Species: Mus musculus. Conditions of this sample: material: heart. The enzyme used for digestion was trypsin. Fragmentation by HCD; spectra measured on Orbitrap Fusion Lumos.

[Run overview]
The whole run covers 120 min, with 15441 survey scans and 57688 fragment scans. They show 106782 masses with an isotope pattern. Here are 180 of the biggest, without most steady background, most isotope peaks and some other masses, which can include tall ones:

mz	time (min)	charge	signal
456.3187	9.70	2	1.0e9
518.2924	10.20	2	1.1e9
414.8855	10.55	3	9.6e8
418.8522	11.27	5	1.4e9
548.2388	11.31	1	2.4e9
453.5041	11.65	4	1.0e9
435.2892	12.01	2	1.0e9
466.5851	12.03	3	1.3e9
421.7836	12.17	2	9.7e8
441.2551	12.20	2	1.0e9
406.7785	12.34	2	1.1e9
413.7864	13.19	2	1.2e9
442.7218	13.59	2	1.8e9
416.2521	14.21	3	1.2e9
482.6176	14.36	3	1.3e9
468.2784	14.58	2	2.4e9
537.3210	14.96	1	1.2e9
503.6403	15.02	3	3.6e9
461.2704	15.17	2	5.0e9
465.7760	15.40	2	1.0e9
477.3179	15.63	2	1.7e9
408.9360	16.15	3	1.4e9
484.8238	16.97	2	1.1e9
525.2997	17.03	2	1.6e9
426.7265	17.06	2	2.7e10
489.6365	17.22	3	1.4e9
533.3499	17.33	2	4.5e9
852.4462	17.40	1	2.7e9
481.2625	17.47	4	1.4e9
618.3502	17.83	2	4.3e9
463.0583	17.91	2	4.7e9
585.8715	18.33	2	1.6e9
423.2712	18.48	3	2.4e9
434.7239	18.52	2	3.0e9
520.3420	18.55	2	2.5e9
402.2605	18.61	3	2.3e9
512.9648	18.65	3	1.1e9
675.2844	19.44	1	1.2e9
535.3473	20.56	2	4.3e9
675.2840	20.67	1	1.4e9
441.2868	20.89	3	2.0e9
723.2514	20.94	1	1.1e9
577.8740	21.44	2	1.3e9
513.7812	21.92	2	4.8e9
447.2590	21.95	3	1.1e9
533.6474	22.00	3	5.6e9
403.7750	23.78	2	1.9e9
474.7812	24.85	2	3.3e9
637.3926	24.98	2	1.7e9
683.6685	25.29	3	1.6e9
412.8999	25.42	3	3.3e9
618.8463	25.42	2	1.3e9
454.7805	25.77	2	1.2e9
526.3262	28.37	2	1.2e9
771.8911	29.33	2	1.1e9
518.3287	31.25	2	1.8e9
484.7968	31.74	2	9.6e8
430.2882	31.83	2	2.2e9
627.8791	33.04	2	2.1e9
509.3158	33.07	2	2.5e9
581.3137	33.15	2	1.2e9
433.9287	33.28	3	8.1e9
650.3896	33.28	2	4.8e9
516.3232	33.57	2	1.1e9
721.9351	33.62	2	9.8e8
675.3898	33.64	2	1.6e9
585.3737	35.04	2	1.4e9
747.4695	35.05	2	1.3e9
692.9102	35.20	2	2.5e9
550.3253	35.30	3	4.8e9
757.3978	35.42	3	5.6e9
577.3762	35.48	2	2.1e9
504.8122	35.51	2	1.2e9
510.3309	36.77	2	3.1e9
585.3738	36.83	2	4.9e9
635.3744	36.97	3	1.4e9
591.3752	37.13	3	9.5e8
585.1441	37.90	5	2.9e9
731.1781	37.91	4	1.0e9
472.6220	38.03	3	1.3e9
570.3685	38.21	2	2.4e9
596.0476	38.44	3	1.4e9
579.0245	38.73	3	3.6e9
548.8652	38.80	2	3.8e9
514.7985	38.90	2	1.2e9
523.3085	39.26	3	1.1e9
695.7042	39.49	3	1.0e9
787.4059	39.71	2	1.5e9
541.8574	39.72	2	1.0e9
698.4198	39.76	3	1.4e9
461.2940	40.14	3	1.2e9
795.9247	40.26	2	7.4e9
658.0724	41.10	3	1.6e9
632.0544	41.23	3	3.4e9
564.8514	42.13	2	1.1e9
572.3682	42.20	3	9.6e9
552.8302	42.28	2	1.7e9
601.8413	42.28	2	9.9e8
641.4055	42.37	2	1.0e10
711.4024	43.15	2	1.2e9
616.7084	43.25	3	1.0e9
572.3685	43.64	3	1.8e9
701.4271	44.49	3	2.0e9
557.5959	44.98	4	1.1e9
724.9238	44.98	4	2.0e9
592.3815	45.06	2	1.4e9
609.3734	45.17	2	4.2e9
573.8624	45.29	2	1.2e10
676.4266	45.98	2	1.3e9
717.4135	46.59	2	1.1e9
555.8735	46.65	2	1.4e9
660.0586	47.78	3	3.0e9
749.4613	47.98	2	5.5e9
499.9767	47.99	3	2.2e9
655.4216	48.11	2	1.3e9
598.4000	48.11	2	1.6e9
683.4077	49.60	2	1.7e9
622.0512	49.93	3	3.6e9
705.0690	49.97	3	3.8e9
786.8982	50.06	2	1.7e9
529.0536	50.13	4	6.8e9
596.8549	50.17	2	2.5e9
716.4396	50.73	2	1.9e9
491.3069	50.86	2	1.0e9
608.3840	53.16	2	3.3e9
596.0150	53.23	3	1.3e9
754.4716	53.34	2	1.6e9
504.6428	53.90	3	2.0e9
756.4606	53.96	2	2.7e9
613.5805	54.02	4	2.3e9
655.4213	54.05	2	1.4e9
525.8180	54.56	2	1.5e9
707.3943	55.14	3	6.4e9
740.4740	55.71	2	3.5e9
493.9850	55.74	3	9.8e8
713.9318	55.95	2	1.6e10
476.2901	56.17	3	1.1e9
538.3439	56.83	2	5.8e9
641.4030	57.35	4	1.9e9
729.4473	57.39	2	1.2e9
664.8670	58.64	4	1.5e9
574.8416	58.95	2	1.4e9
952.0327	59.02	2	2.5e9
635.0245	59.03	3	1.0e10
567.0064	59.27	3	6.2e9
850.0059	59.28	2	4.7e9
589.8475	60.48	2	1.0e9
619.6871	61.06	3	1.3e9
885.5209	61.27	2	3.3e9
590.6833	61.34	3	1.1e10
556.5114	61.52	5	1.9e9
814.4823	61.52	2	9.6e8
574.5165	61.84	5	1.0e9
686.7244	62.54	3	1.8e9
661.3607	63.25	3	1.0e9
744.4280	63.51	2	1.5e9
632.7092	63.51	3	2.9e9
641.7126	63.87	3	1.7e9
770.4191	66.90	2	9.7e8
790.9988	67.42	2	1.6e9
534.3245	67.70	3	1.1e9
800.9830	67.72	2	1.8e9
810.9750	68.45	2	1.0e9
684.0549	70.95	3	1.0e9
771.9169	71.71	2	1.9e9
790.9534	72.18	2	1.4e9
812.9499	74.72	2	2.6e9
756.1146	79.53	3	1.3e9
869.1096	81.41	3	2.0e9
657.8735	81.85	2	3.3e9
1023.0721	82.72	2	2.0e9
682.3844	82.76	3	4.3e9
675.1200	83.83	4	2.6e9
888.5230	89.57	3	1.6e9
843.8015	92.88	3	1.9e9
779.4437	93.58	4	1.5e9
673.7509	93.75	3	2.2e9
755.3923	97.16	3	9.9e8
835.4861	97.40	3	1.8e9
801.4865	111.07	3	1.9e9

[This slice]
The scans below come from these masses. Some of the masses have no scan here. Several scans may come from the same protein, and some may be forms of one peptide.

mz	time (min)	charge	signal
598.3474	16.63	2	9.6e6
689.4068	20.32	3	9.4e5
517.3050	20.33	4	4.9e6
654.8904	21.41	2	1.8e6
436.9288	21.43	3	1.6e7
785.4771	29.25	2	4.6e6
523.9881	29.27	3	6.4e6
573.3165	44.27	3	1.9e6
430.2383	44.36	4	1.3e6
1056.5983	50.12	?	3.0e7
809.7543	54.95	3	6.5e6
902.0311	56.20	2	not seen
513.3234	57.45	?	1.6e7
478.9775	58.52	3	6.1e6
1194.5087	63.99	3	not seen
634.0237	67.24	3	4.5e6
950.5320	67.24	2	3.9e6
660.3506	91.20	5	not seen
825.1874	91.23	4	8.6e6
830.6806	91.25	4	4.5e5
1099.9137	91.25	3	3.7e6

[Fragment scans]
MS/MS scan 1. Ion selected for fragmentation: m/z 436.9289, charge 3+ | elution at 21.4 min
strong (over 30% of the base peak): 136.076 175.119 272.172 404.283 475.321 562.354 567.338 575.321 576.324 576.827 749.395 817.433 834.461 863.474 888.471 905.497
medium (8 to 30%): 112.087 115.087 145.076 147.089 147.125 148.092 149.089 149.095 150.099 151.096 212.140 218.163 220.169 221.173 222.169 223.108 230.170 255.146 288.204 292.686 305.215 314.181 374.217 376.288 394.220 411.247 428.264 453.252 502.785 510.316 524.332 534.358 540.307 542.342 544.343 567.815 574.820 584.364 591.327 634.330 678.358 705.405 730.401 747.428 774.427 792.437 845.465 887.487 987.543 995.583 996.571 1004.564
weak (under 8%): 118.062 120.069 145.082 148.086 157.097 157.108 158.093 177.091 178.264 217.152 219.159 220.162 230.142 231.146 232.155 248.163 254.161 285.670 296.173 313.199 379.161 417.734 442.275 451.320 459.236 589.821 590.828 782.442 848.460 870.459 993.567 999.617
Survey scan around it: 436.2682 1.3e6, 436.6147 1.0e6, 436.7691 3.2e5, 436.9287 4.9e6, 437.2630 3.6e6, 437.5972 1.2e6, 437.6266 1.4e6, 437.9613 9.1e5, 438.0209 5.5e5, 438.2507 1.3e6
Peptide: [+304.2071]-VASYGVRPR, confident, 99%
Peaks accounted for: 112.09: imm. R-NH3, 136.08: imm. Y, 157.10: GV internal, 157.11: y1-H2O, 158.09: y1-NH3, 175.12: y1, 254.16: y2-H2O, 255.15: y2-NH3, 272.17: y2, 292.69: y5++, 305.22: cleaved tag, 313.20: GVR internal, 374.22: y6++, 376.29: a1, 379.16: ASYG internal, 404.28: b1, 411.25: y3-NH3, 417.73: y7++, 453.25: y8++, 475.32: b2, 510.32: y4-NH3, 534.36: a3, 544.34: b3-H2O, 562.35: b3, 567.34: y5-NH3, 584.36: y5, 730.40: y6-NH3, 747.43: y6, 782.44: b5, 817.43: y7-NH3, 834.46: y7, 887.49: y8-H2O, 888.47: y8-NH3, 905.50: y8

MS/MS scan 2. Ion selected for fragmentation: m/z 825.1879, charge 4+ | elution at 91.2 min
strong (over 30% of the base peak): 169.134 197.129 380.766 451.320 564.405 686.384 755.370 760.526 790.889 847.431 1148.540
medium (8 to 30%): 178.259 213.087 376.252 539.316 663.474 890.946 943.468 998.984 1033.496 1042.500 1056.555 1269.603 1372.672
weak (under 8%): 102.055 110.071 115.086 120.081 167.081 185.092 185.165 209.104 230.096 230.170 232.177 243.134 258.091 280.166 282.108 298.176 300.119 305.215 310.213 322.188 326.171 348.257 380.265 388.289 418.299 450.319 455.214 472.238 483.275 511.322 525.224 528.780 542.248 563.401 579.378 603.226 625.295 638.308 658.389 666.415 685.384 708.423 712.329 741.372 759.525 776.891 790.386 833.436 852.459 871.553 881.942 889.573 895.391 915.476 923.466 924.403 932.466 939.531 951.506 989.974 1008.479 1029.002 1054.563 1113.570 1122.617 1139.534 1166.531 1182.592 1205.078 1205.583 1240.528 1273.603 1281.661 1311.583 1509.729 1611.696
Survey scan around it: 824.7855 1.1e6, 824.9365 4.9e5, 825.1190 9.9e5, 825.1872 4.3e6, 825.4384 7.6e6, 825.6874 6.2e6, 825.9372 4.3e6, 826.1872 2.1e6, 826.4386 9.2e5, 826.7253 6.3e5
Peptide: [+304.2071]-AYFPC[+57.0215]IGC[+57.0215]VHAISTDSPDLEPVLK[+304.2071], confident, 99%
Peaks accounted for: 102.06: imm. E, 110.07: imm. H, 120.08: imm. F, 167.08: SP-H2O internal, 169.13: PV-CO internal, 185.09: SP internal, 197.13: PV internal, 209.10: HA internal, 213.09: PD internal, 230.10: PC[+57.0215]-CO internal, 243.13: LE internal, 258.09: PC[+57.0215] internal, 282.11: DSP-H2O internal, 300.12: DSP internal, 305.22: cleaved tag, 310.21: PVL internal, 322.19: HAI internal, 326.17: PDL internal, 348.26: a1, 376.25: b1, 380.77: y4++, 451.32: y1, 455.21: PDLE internal, 511.32: a2, 539.32: b2, 564.41: y2, 658.39: a3, 663.47: y3, 686.38: b3, 755.37: b10++, 760.53: y4, 790.89: b11++, 847.43: b12++, 871.55: y5-H2O, 881.94: b13-H2O++, 889.57: y5, 890.95: b13++, 915.48: a5, 932.47: b14-H2O++, 943.47: b5, 989.97: b15-H2O++, 998.98: b15++, 1033.50: b16-H2O++, 1042.50: b16++, 1056.56: b6, 1113.57: b7, 1139.53: b18-H2O++, 1148.54: b18++, 1205.08: b19++, 1205.58: b19++ iso1, 1269.60: b20++, 1273.60: b8, 1372.67: b9, 1509.73: b10

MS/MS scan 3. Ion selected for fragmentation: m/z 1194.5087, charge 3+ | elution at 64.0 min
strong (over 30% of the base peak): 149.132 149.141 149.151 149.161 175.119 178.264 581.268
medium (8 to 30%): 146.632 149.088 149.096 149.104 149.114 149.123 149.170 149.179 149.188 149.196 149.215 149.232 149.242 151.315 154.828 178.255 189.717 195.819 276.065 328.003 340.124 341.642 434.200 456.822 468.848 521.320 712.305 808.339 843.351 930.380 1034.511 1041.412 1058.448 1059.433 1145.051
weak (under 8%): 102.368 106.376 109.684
Peptide: no confident match

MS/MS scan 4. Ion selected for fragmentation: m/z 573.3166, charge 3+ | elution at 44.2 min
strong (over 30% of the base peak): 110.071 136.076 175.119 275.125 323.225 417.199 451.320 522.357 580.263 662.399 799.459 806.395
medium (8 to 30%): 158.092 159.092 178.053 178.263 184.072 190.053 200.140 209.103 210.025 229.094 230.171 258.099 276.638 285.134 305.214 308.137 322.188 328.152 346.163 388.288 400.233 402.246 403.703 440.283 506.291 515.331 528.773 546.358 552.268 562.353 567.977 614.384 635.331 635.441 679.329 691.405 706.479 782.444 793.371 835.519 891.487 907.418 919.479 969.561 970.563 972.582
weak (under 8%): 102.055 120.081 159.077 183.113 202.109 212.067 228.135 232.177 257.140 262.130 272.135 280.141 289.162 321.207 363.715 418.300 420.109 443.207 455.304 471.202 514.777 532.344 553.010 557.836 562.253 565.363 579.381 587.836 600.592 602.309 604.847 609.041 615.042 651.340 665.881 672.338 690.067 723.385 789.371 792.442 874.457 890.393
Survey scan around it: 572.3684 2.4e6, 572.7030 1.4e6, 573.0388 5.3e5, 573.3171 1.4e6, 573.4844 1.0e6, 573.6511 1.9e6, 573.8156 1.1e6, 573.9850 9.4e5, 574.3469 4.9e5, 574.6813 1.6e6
Peptide: [+304.2071]-NSENGIHFLLNR, confident, 99%
Peaks accounted for: 102.06: imm. E, 110.07: imm. H, 120.08: imm. F, 158.09: y1-NH3, 175.12: y1, 272.14: y2-NH3, 289.16: y2, 305.21: cleaved tag, 400.23: y6++, 402.25: y3, 506.29: b2, 515.33: y4, 528.77: b7++, 602.31: b8++, 635.33: b3, 662.40: y5, 789.37: b5-NH3, 799.46: y6, 806.40: b5, 891.49: a6, 919.48: b6, 969.56: y8, 970.56: y8 iso1

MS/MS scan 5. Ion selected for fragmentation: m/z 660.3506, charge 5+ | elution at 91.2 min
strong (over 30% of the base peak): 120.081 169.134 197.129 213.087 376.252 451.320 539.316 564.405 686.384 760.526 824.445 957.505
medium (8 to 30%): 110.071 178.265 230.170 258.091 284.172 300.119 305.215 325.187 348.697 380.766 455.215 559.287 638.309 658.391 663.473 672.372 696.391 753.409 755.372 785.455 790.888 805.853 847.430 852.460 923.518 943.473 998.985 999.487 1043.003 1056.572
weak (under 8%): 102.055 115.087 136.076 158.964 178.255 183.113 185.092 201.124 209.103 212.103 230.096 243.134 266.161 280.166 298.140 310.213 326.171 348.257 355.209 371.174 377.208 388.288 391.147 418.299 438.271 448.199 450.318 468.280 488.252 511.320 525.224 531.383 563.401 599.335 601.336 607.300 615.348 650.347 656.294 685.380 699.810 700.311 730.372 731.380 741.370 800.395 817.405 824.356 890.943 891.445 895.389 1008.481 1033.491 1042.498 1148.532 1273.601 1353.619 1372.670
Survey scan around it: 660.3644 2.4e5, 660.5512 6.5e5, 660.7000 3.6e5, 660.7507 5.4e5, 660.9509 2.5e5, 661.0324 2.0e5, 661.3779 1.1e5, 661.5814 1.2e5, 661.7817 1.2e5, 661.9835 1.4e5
The same neutral mass as scan 2, in a different charge state and at about the same time. Shared peaks include scan 2's b15++, b16++, b18++, y1, y2, y3, y4 and y4++.
Peptide: [+304.2071]-AYFPC[+57.0215]IGC[+57.0215]VHAISTDSPDLEPVLK[+304.2071], confident, 99%
Peaks accounted for: 102.06: imm. E, 110.07: imm. H, 120.08: imm. F, 136.08: imm. Y, 169.13: PV-CO internal, 183.11: IS-H2O internal, 185.09: SP internal, 197.13: PV internal, 201.12: IS internal, 209.10: HA internal, 213.09: PD internal, 230.10: PC[+57.0215]-CO internal, 243.13: LE internal, 258.09: PC[+57.0215] internal, 300.12: DSP internal, 305.22: cleaved tag, 310.21: PVL internal, 326.17: PDL internal, 348.26: a1, 371.17: PC[+57.0215]I internal, 376.25: b1, 380.77: y4++, 391.15: STDS internal, 451.32: y1, 455.22: PDLE internal, 511.32: a2, 539.32: b2, 564.41: y2, 658.39: a3, 663.47: y3, 686.38: b3, 755.37: b10++, 760.53: y4, 790.89: b11++, 847.43: b12++, 890.94: b13++, 891.45: b13++ iso1, 943.47: b5, 998.99: b15++, 999.49: b15++ iso1, 1033.49: b16-H2O++, 1042.50: b16++, 1043.00: b16++ iso1, 1148.53: b18++, 1273.60: b8, 1372.67: b9

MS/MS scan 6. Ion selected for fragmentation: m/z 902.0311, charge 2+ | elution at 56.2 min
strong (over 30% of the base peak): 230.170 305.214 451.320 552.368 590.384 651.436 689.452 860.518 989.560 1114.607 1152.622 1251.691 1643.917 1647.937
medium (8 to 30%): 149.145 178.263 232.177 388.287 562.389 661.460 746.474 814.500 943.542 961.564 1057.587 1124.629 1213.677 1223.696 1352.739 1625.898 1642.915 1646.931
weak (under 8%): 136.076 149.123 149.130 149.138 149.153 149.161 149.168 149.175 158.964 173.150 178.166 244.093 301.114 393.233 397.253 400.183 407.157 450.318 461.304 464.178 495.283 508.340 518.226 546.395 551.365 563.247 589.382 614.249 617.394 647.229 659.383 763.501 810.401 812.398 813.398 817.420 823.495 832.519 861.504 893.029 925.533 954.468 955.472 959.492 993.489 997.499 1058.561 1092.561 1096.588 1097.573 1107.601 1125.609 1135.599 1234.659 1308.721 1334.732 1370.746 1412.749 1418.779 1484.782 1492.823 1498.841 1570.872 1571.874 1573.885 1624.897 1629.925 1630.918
Peptide: [+304.2071]-LLQSNEYVTK[+304.2071], likely, 65% / [+304.2071]-LLQSENYVTK[+304.2071], unlikely, 10%
The order of two neighbouring residues is in doubt.
Peaks accounted for, taking the likeliest candidate: 136.08: imm. Y, 305.21: cleaved tag, 407.16: NEY internal, 451.32: y1, 552.37: y2, 651.44: y3, 746.47: b4, 814.50: y4, 832.52: a5, 860.52: b5, 893.03: parent-H2O++, 925.53: y5-H2O, 943.54: y5, 961.56: a6, 989.56: b6, 1057.59: y6, 1124.63: a7, 1135.60: b7-NH3, 1152.62: b7, 1223.70: a8, 1234.66: b8-NH3, 1251.69: b8, 1334.73: b9-H2O, 1352.74: b9

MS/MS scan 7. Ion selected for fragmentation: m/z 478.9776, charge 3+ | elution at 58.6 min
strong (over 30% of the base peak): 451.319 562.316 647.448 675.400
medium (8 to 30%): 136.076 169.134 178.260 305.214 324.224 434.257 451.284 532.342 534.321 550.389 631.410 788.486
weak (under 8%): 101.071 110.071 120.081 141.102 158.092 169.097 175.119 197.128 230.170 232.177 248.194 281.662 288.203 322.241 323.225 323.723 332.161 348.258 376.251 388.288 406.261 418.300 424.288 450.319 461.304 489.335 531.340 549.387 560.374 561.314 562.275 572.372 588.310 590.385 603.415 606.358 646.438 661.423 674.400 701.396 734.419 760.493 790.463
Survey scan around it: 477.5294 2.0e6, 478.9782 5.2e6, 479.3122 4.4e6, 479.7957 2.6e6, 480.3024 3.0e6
Peptide: [+304.2071]-EQLLPVK[+304.2071], probable, 95%
Peaks accounted for: 101.07: imm. Q, 169.13: PV-CO internal, 197.13: PV internal, 305.21: cleaved tag, 324.22: y3++, 406.26: a1, 434.26: b1, 451.32: y1, 534.32: a2, 550.39: y2, 562.32: b2, 647.45: y3, 675.40: b3, 760.49: a4, 788.49: b4
Apparently also in the isolation window: [+304.2071]-FPGQLNADLR (3+, m/z 478.94): 175.12: y1, 288.20: y2, 588.31: y5, 606.36: b3, 701.40: y6, 734.42: b4

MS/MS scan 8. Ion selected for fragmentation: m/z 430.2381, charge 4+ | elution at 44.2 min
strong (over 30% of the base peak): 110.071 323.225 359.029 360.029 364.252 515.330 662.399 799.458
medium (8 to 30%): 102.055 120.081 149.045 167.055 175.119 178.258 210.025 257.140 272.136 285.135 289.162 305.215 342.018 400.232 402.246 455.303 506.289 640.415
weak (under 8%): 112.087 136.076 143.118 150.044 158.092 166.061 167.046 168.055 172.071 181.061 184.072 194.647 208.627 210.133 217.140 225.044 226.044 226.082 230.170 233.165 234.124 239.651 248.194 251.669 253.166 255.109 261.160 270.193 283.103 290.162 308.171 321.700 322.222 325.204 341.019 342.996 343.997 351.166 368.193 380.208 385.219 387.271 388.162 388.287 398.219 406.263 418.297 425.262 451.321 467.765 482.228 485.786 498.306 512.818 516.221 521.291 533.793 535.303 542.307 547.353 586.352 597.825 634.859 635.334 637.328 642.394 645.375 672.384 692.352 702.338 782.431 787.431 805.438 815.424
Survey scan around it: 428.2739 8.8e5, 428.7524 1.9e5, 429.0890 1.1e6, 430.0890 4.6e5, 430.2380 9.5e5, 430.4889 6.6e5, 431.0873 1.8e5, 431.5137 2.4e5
Same neutral mass as scan 4, at another charge and at about the same time. The peaks in common include scan 4's b3, y1, y2, y3, y4, y5, y6 and y6++.
Peptide: [+304.2071]-NSENGIHFLLNR, confident, 99%
Peaks accounted for: 102.06: imm. E, 110.07: imm. H, 112.09: imm. R-NH3, 120.08: imm. F, 158.09: y1-NH3, 175.12: y1, 272.14: y2-NH3, 289.16: y2, 305.22: cleaved tag, 308.17: GIH internal, 385.22: y3-NH3, 398.22: IHF internal, 400.23: y6++, 402.25: y3, 498.31: y4-NH3, 506.29: b2, 515.33: y4, 533.79: y9-NH3++, 542.31: y9++, 597.83: y10-H2O++, 635.33: b3, 645.38: y5-NH3, 662.40: y5, 782.43: y6-NH3, 799.46: y6

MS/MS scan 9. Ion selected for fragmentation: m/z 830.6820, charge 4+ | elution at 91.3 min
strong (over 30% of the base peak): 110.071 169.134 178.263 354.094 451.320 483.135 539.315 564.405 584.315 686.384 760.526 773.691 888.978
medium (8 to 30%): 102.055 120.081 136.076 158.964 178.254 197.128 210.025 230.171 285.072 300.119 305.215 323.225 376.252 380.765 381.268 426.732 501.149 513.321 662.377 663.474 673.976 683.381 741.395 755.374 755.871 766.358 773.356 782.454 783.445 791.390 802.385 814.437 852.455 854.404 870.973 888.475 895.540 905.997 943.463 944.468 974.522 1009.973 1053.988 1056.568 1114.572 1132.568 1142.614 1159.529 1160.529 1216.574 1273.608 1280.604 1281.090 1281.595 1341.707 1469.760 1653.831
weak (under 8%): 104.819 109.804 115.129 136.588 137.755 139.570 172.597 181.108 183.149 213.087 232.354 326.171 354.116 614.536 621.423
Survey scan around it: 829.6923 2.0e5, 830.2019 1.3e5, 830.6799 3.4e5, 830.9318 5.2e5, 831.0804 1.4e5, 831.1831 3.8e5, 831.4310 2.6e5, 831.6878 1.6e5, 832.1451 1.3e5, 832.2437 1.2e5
Relative to scan 2, the neutral mass is about 21.98 Da heavier. Shared peaks include scan 2's b5, b8, b10++, y1, y2, y3, y4 and y4++. Shifted by that mass, divided by the ion's charge: scan 2's b15++ to 1009.97, b18++ to 1159.53, b20++ to 1280.60.
Peptide: [+304.2071]-AYFPC[+57.0215]IGC[+57.0215]VHAISTDSPDLEPVLK[+304.2071] and a sodium ion in place of a proton (+21.982 Da), position not fixed by the fragments, probable, 90%
Peaks accounted for: 102.06: imm. E, 110.07: imm. H, 120.08: imm. F, 136.08: imm. Y, 300.12: SPD internal, 305.22: cleaved tag, 326.17: PDL internal, 376.25: b1, 380.77: y4++, 451.32: y1, 539.32: b2, 564.41: y2, 663.47: y3, 686.38: b3, 755.37: b10++, 755.87: b10++ iso1, 760.53: y4, 783.45: b4, 906.00: y14++, 943.46: b5, 944.47: b5 iso1, 974.52: y15++, 1009.97: b15++, 1132.57: y18++, 1159.53: b18++, 1273.61: b8, 1280.60: b20++

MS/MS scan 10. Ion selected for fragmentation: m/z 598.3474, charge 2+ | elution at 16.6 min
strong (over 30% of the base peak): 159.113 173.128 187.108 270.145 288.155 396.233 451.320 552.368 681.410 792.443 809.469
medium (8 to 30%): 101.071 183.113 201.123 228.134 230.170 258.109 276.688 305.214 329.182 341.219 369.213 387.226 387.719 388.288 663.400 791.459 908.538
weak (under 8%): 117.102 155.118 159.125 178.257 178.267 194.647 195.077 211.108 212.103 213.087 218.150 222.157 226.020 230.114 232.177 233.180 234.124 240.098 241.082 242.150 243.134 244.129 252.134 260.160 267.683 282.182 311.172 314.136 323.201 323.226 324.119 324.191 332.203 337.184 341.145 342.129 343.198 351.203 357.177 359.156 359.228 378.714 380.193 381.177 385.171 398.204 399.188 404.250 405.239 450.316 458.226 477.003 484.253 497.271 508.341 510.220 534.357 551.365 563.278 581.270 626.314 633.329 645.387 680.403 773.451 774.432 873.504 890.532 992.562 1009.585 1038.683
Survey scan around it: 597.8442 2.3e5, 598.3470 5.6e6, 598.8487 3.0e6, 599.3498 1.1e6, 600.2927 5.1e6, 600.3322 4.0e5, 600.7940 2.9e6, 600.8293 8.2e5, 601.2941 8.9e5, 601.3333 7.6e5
Peptide: SVTVQETK[+304.2071], confident, 99%
Peaks accounted for: 101.07: imm. Q, 159.11: a2, 173.13: VT-CO internal, 183.11: VT-H2O internal, 187.11: b2, 201.12: VT internal, 228.13: VQ internal, 230.11: QE-CO internal, 240.10: QE-H2O internal, 258.11: QE internal, 260.16: a3, 270.15: b3-H2O, 288.16: b3, 305.21: cleaved tag, 311.17: TVQ-H2O internal, 329.18: TVQ internal, 341.15: QET-H2O internal, 357.18: VQE internal, 359.16: QET internal, 359.23: a4, 369.21: b4-H2O, 387.23: b4, 396.23: y4-H2O++, 405.24: y4++, 451.32: y1, 458.23: TVQE internal, 497.27: b5-H2O, 534.36: y2-H2O, 552.37: y2, 626.31: b6-H2O, 663.40: y3-H2O, 681.41: y3, 791.46: y4-H2O, 792.44: y4-NH3, 809.47: y4, 890.53: y5-H2O, 908.54: y5, 992.56: y6-NH3, 1009.59: y6

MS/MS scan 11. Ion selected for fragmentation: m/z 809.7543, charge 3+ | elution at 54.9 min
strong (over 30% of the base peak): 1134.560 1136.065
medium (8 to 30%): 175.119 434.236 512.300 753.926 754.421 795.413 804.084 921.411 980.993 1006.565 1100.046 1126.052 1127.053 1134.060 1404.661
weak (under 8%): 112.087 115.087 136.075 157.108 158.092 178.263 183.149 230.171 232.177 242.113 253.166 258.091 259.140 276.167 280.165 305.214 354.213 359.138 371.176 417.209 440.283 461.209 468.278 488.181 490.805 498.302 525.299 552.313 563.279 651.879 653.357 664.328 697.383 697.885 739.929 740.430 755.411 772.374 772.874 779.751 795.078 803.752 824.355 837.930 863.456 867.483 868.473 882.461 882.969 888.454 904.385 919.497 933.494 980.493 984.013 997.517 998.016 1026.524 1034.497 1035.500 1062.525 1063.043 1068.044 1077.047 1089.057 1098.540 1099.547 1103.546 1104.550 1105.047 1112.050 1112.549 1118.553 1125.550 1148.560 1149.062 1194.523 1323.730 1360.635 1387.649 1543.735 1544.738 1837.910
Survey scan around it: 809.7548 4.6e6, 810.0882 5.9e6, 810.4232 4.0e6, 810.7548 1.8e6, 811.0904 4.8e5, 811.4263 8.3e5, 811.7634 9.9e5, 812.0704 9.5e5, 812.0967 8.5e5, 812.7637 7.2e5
Peptide: [+304.2071]-YGQTLRPIC[+57.0215]LPC[+57.0215]TEGTTR, confident, 99%
Peaks accounted for: 112.09: imm. R-NH3, 136.08: imm. Y, 157.11: y1-H2O, 158.09: y1-NH3, 175.12: y1, 259.14: y2-NH3, 276.17: y2, 305.21: cleaved tag, 359.14: PC[+57.0215]T internal, 371.18: PIC[+57.0215] internal, 417.21: y4-NH3, 434.24: y4, 440.28: a1, 461.21: y8++, 468.28: b1, 488.18: PC[+57.0215]TE internal, 512.30: b6++, 525.30: b2, 552.31: b7-NH3++, 563.28: y5, 653.36: b3, 664.33: y6, 697.38: b9++, 697.89: b9++ iso1, 753.93: b10++, 772.37: y13-NH3++, 772.87: y13-NH3++ iso1, 803.75: parent-H2O+++, 804.08: parent-NH3+++, 824.36: y7, 867.48: b5, 882.46: b12++, 882.97: b12++ iso1, 904.39: y8-NH3, 921.41: y8, 980.49: y17++, 997.52: b14++, 998.02: b14++ iso1, 1006.57: b6-NH3, 1034.50: y9, 1118.55: b17-NH3++, 1194.52: y10, 1404.66: y12, 1543.74: y13-NH3, 1544.74: y13-NH3 iso1

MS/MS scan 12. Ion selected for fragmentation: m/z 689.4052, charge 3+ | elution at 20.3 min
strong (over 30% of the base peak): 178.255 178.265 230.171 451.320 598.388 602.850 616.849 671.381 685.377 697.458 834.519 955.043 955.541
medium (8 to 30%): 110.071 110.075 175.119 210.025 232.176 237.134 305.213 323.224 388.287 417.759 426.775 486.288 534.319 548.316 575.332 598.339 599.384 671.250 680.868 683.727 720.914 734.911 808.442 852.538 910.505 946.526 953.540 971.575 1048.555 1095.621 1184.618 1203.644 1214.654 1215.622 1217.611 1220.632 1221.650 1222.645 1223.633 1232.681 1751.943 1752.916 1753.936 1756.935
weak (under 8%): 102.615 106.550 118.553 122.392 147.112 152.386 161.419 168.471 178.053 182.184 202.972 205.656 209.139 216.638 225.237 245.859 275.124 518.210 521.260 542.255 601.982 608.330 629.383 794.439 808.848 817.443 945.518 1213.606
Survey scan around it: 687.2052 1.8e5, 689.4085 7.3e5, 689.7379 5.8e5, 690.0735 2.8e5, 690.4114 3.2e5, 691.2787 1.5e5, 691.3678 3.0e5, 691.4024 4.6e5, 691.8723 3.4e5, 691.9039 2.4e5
Peptide: [+304.2071]-K[+304.2071]DNEHHVFK[+304.2071], confident, 99%
Peaks accounted for: 110.07: imm. H, 305.21: cleaved tag, 417.76: y4++, 426.78: b2++, 451.32: y1, 486.29: y5++, 518.21: NEHH internal, 521.26: HHVF internal, 548.32: b4++, 598.39: y2, 608.33: b5-NH3++, 616.85: b5++, 683.73: parent-NH3+++, 685.38: b6++, 697.46: y3, 734.91: b7++, 808.44: b8++, 834.52: y4, 852.54: b2, 971.58: y5, 1095.62: b4, 1214.65: y7, 1232.68: b5

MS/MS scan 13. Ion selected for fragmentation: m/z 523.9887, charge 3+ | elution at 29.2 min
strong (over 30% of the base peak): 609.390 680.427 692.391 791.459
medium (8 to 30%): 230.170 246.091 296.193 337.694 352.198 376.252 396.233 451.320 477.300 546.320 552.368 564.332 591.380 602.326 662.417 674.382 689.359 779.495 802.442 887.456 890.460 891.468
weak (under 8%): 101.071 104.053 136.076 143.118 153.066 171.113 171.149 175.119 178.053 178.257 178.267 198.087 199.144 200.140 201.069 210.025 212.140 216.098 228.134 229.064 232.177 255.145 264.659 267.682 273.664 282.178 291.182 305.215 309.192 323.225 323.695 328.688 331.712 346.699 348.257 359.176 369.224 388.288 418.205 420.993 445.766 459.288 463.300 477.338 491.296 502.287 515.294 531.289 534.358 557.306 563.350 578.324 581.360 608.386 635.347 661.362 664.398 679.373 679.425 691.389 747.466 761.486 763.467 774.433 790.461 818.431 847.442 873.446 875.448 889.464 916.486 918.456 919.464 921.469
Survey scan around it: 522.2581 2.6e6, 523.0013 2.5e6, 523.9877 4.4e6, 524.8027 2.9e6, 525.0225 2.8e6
Peptide: [+304.2071]-ATSQVVAGTK[+304.2071], confident, 99%
Peaks accounted for: 101.07: imm. Q, 143.12: VA-CO internal, 171.11: VA internal, 171.15: VV-CO internal, 198.09: SQ-H2O internal, 199.14: VV internal, 200.14: QV-CO internal, 216.10: SQ internal, 228.13: QV internal, 267.68: y2-H2O++, 296.19: y3-H2O++, 305.22: cleaved tag, 331.71: y4-H2O++, 348.26: a1, 376.25: b1, 451.32: y1, 459.29: b2-H2O, 477.30: b2, 534.36: y2-H2O, 546.32: b3-H2O, 552.37: y2, 564.33: b3, 591.38: y3-H2O, 609.39: y3, 662.42: y4-H2O, 664.40: a4, 674.38: b4-H2O, 680.43: y4, 692.39: b4, 761.49: y5-H2O, 763.47: a5, 774.43: b5-NH3, 779.50: y5, 791.46: b5

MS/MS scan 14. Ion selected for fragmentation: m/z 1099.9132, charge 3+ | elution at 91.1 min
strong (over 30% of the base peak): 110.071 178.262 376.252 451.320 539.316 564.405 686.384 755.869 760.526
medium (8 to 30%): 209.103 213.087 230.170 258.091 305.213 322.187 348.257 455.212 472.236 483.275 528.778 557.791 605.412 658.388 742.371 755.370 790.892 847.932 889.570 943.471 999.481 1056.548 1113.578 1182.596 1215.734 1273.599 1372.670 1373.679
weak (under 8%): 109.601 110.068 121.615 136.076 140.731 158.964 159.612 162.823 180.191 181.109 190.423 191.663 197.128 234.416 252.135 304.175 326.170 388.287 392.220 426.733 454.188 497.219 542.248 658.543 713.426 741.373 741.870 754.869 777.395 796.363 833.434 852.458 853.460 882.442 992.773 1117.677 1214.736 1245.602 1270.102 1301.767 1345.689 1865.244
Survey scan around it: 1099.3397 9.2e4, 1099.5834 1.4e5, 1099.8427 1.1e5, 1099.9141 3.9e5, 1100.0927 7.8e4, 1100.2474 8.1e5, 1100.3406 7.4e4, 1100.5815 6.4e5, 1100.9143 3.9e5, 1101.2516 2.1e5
The same neutral mass as scan 5, in a different charge state and at about the same time. Shared peaks include that scan's b5, b8, b9, b10++, b11++, y1, y2 and y4.
Peptide: [+304.2071]-AYFPC[+57.0215]IGC[+57.0215]VHAISTDSPDLEPVLK[+304.2071], confident, 99%
Peaks accounted for: 110.07: imm. H, 136.08: imm. Y, 181.11: HA-CO internal, 197.13: PV internal, 209.10: HA internal, 213.09: PD internal, 258.09: PC[+57.0215] internal, 305.21: cleaved tag, 322.19: HAI internal, 326.17: PDL internal, 348.26: a1, 376.25: b1, 451.32: y1, 454.19: GC[+57.0215]VH internal, 455.21: PDLE internal, 539.32: b2, 564.41: y2, 658.39: a3, 686.38: b3, 755.37: b10++, 760.53: y4, 790.89: b11++, 889.57: y5, 943.47: b5, 1056.55: b6, 1113.58: b7, 1117.68: y7, 1214.74: y8, 1245.60: a8, 1273.60: b8, 1301.77: y9, 1372.67: b9, 1373.68: b9 iso1

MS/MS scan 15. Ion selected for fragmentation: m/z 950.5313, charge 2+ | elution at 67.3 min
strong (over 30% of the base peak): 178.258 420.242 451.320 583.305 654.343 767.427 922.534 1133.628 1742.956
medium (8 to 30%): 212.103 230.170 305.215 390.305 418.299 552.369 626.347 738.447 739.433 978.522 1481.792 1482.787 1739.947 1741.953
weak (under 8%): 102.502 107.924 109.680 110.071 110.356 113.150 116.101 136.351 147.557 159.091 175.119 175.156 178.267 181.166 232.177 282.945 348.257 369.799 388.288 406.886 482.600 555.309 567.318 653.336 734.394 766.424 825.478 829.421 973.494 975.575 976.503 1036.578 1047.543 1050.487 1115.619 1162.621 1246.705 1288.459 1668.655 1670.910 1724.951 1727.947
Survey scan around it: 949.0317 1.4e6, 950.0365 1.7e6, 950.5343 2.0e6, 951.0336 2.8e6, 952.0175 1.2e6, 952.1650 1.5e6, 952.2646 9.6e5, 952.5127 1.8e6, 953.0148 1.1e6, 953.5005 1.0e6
Peptide: [+304.2071]-DYALPNPSWTK[+304.2071], confident, 99%
Peaks accounted for: 159.09: imm. W, 212.10: PN internal, 305.22: cleaved tag, 420.24: b1, 451.32: y1, 552.37: y2, 555.31: a2, 567.32: y7++, 583.31: b2, 626.35: a3, 654.34: b3, 738.45: y3, 739.43: a4, 767.43: b4, 825.48: y4, 922.53: y5, 978.52: b6, 1036.58: y6, 1115.62: y7-H2O, 1133.63: y7, 1246.71: y8

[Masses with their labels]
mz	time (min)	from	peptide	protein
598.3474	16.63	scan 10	SVTVQETK[+304.2071]	Kng1
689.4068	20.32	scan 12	[+304.2071]-K[+304.2071]DNEHHVFK[+304.2071]	Cfb
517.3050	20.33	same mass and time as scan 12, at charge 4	[+304.2071]-K[+304.2071]DNEHHVFK[+304.2071]	Cfb
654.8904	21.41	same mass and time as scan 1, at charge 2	[+304.2071]-VASYGVRPR	Cfb
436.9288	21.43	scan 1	[+304.2071]-VASYGVRPR	Cfb
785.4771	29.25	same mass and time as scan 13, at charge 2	[+304.2071]-ATSQVVAGTK[+304.2071]	Kng1
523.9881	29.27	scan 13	[+304.2071]-ATSQVVAGTK[+304.2071]	Kng1
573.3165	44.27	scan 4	[+304.2071]-NSENGIHFLLNR	Grsf1
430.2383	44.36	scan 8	[+304.2071]-NSENGIHFLLNR	Grsf1
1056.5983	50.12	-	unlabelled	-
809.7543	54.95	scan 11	[+304.2071]-YGQTLRPIC[+57.0215]LPC[+57.0215]TEGTTR	Cfb
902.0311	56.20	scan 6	[+304.2071]-LLQSNEYVTK[+304.2071] (uncertain)	-
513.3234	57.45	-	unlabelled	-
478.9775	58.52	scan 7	[+304.2071]-EQLLPVK[+304.2071]	Cfb
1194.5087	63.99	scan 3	unlabelled	-
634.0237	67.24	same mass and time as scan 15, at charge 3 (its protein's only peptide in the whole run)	[+304.2071]-DYALPNPSWTK[+304.2071]	Them4 (rests on one peptide)
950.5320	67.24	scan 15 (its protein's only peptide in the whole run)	[+304.2071]-DYALPNPSWTK[+304.2071]	Them4 (rests on one peptide)
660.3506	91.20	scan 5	[+304.2071]-AYFPC[+57.0215]IGC[+57.0215]VHAISTDSPDLEPVLK[+304.2071]	Kng1
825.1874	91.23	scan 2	[+304.2071]-AYFPC[+57.0215]IGC[+57.0215]VHAISTDSPDLEPVLK[+304.2071]	Kng1
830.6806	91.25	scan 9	[+304.2071]-AYFPC[+57.0215]IGC[+57.0215]VHAISTDSPDLEPVLK[+304.2071] with a sodium ion in place of a proton (+21.982 Da) (unlocalised)	Kng1
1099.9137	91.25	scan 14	[+304.2071]-AYFPC[+57.0215]IGC[+57.0215]VHAISTDSPDLEPVLK[+304.2071]	Kng1

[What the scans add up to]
- Scans 1, 7, 11 and 12: 4 peptides of Complement factor B (Cfb, P04186). These scans cover residues 297-305, 443-451, 585-602 and 617-623 of its 761 residues.
- Scans 2, 5, 9, 10, 13 and 14: 3 peptides of Kininogen-1 (Kng1, O08677). These scans cover residues 137-160, 306-315 and 389-396 of its 661 residues.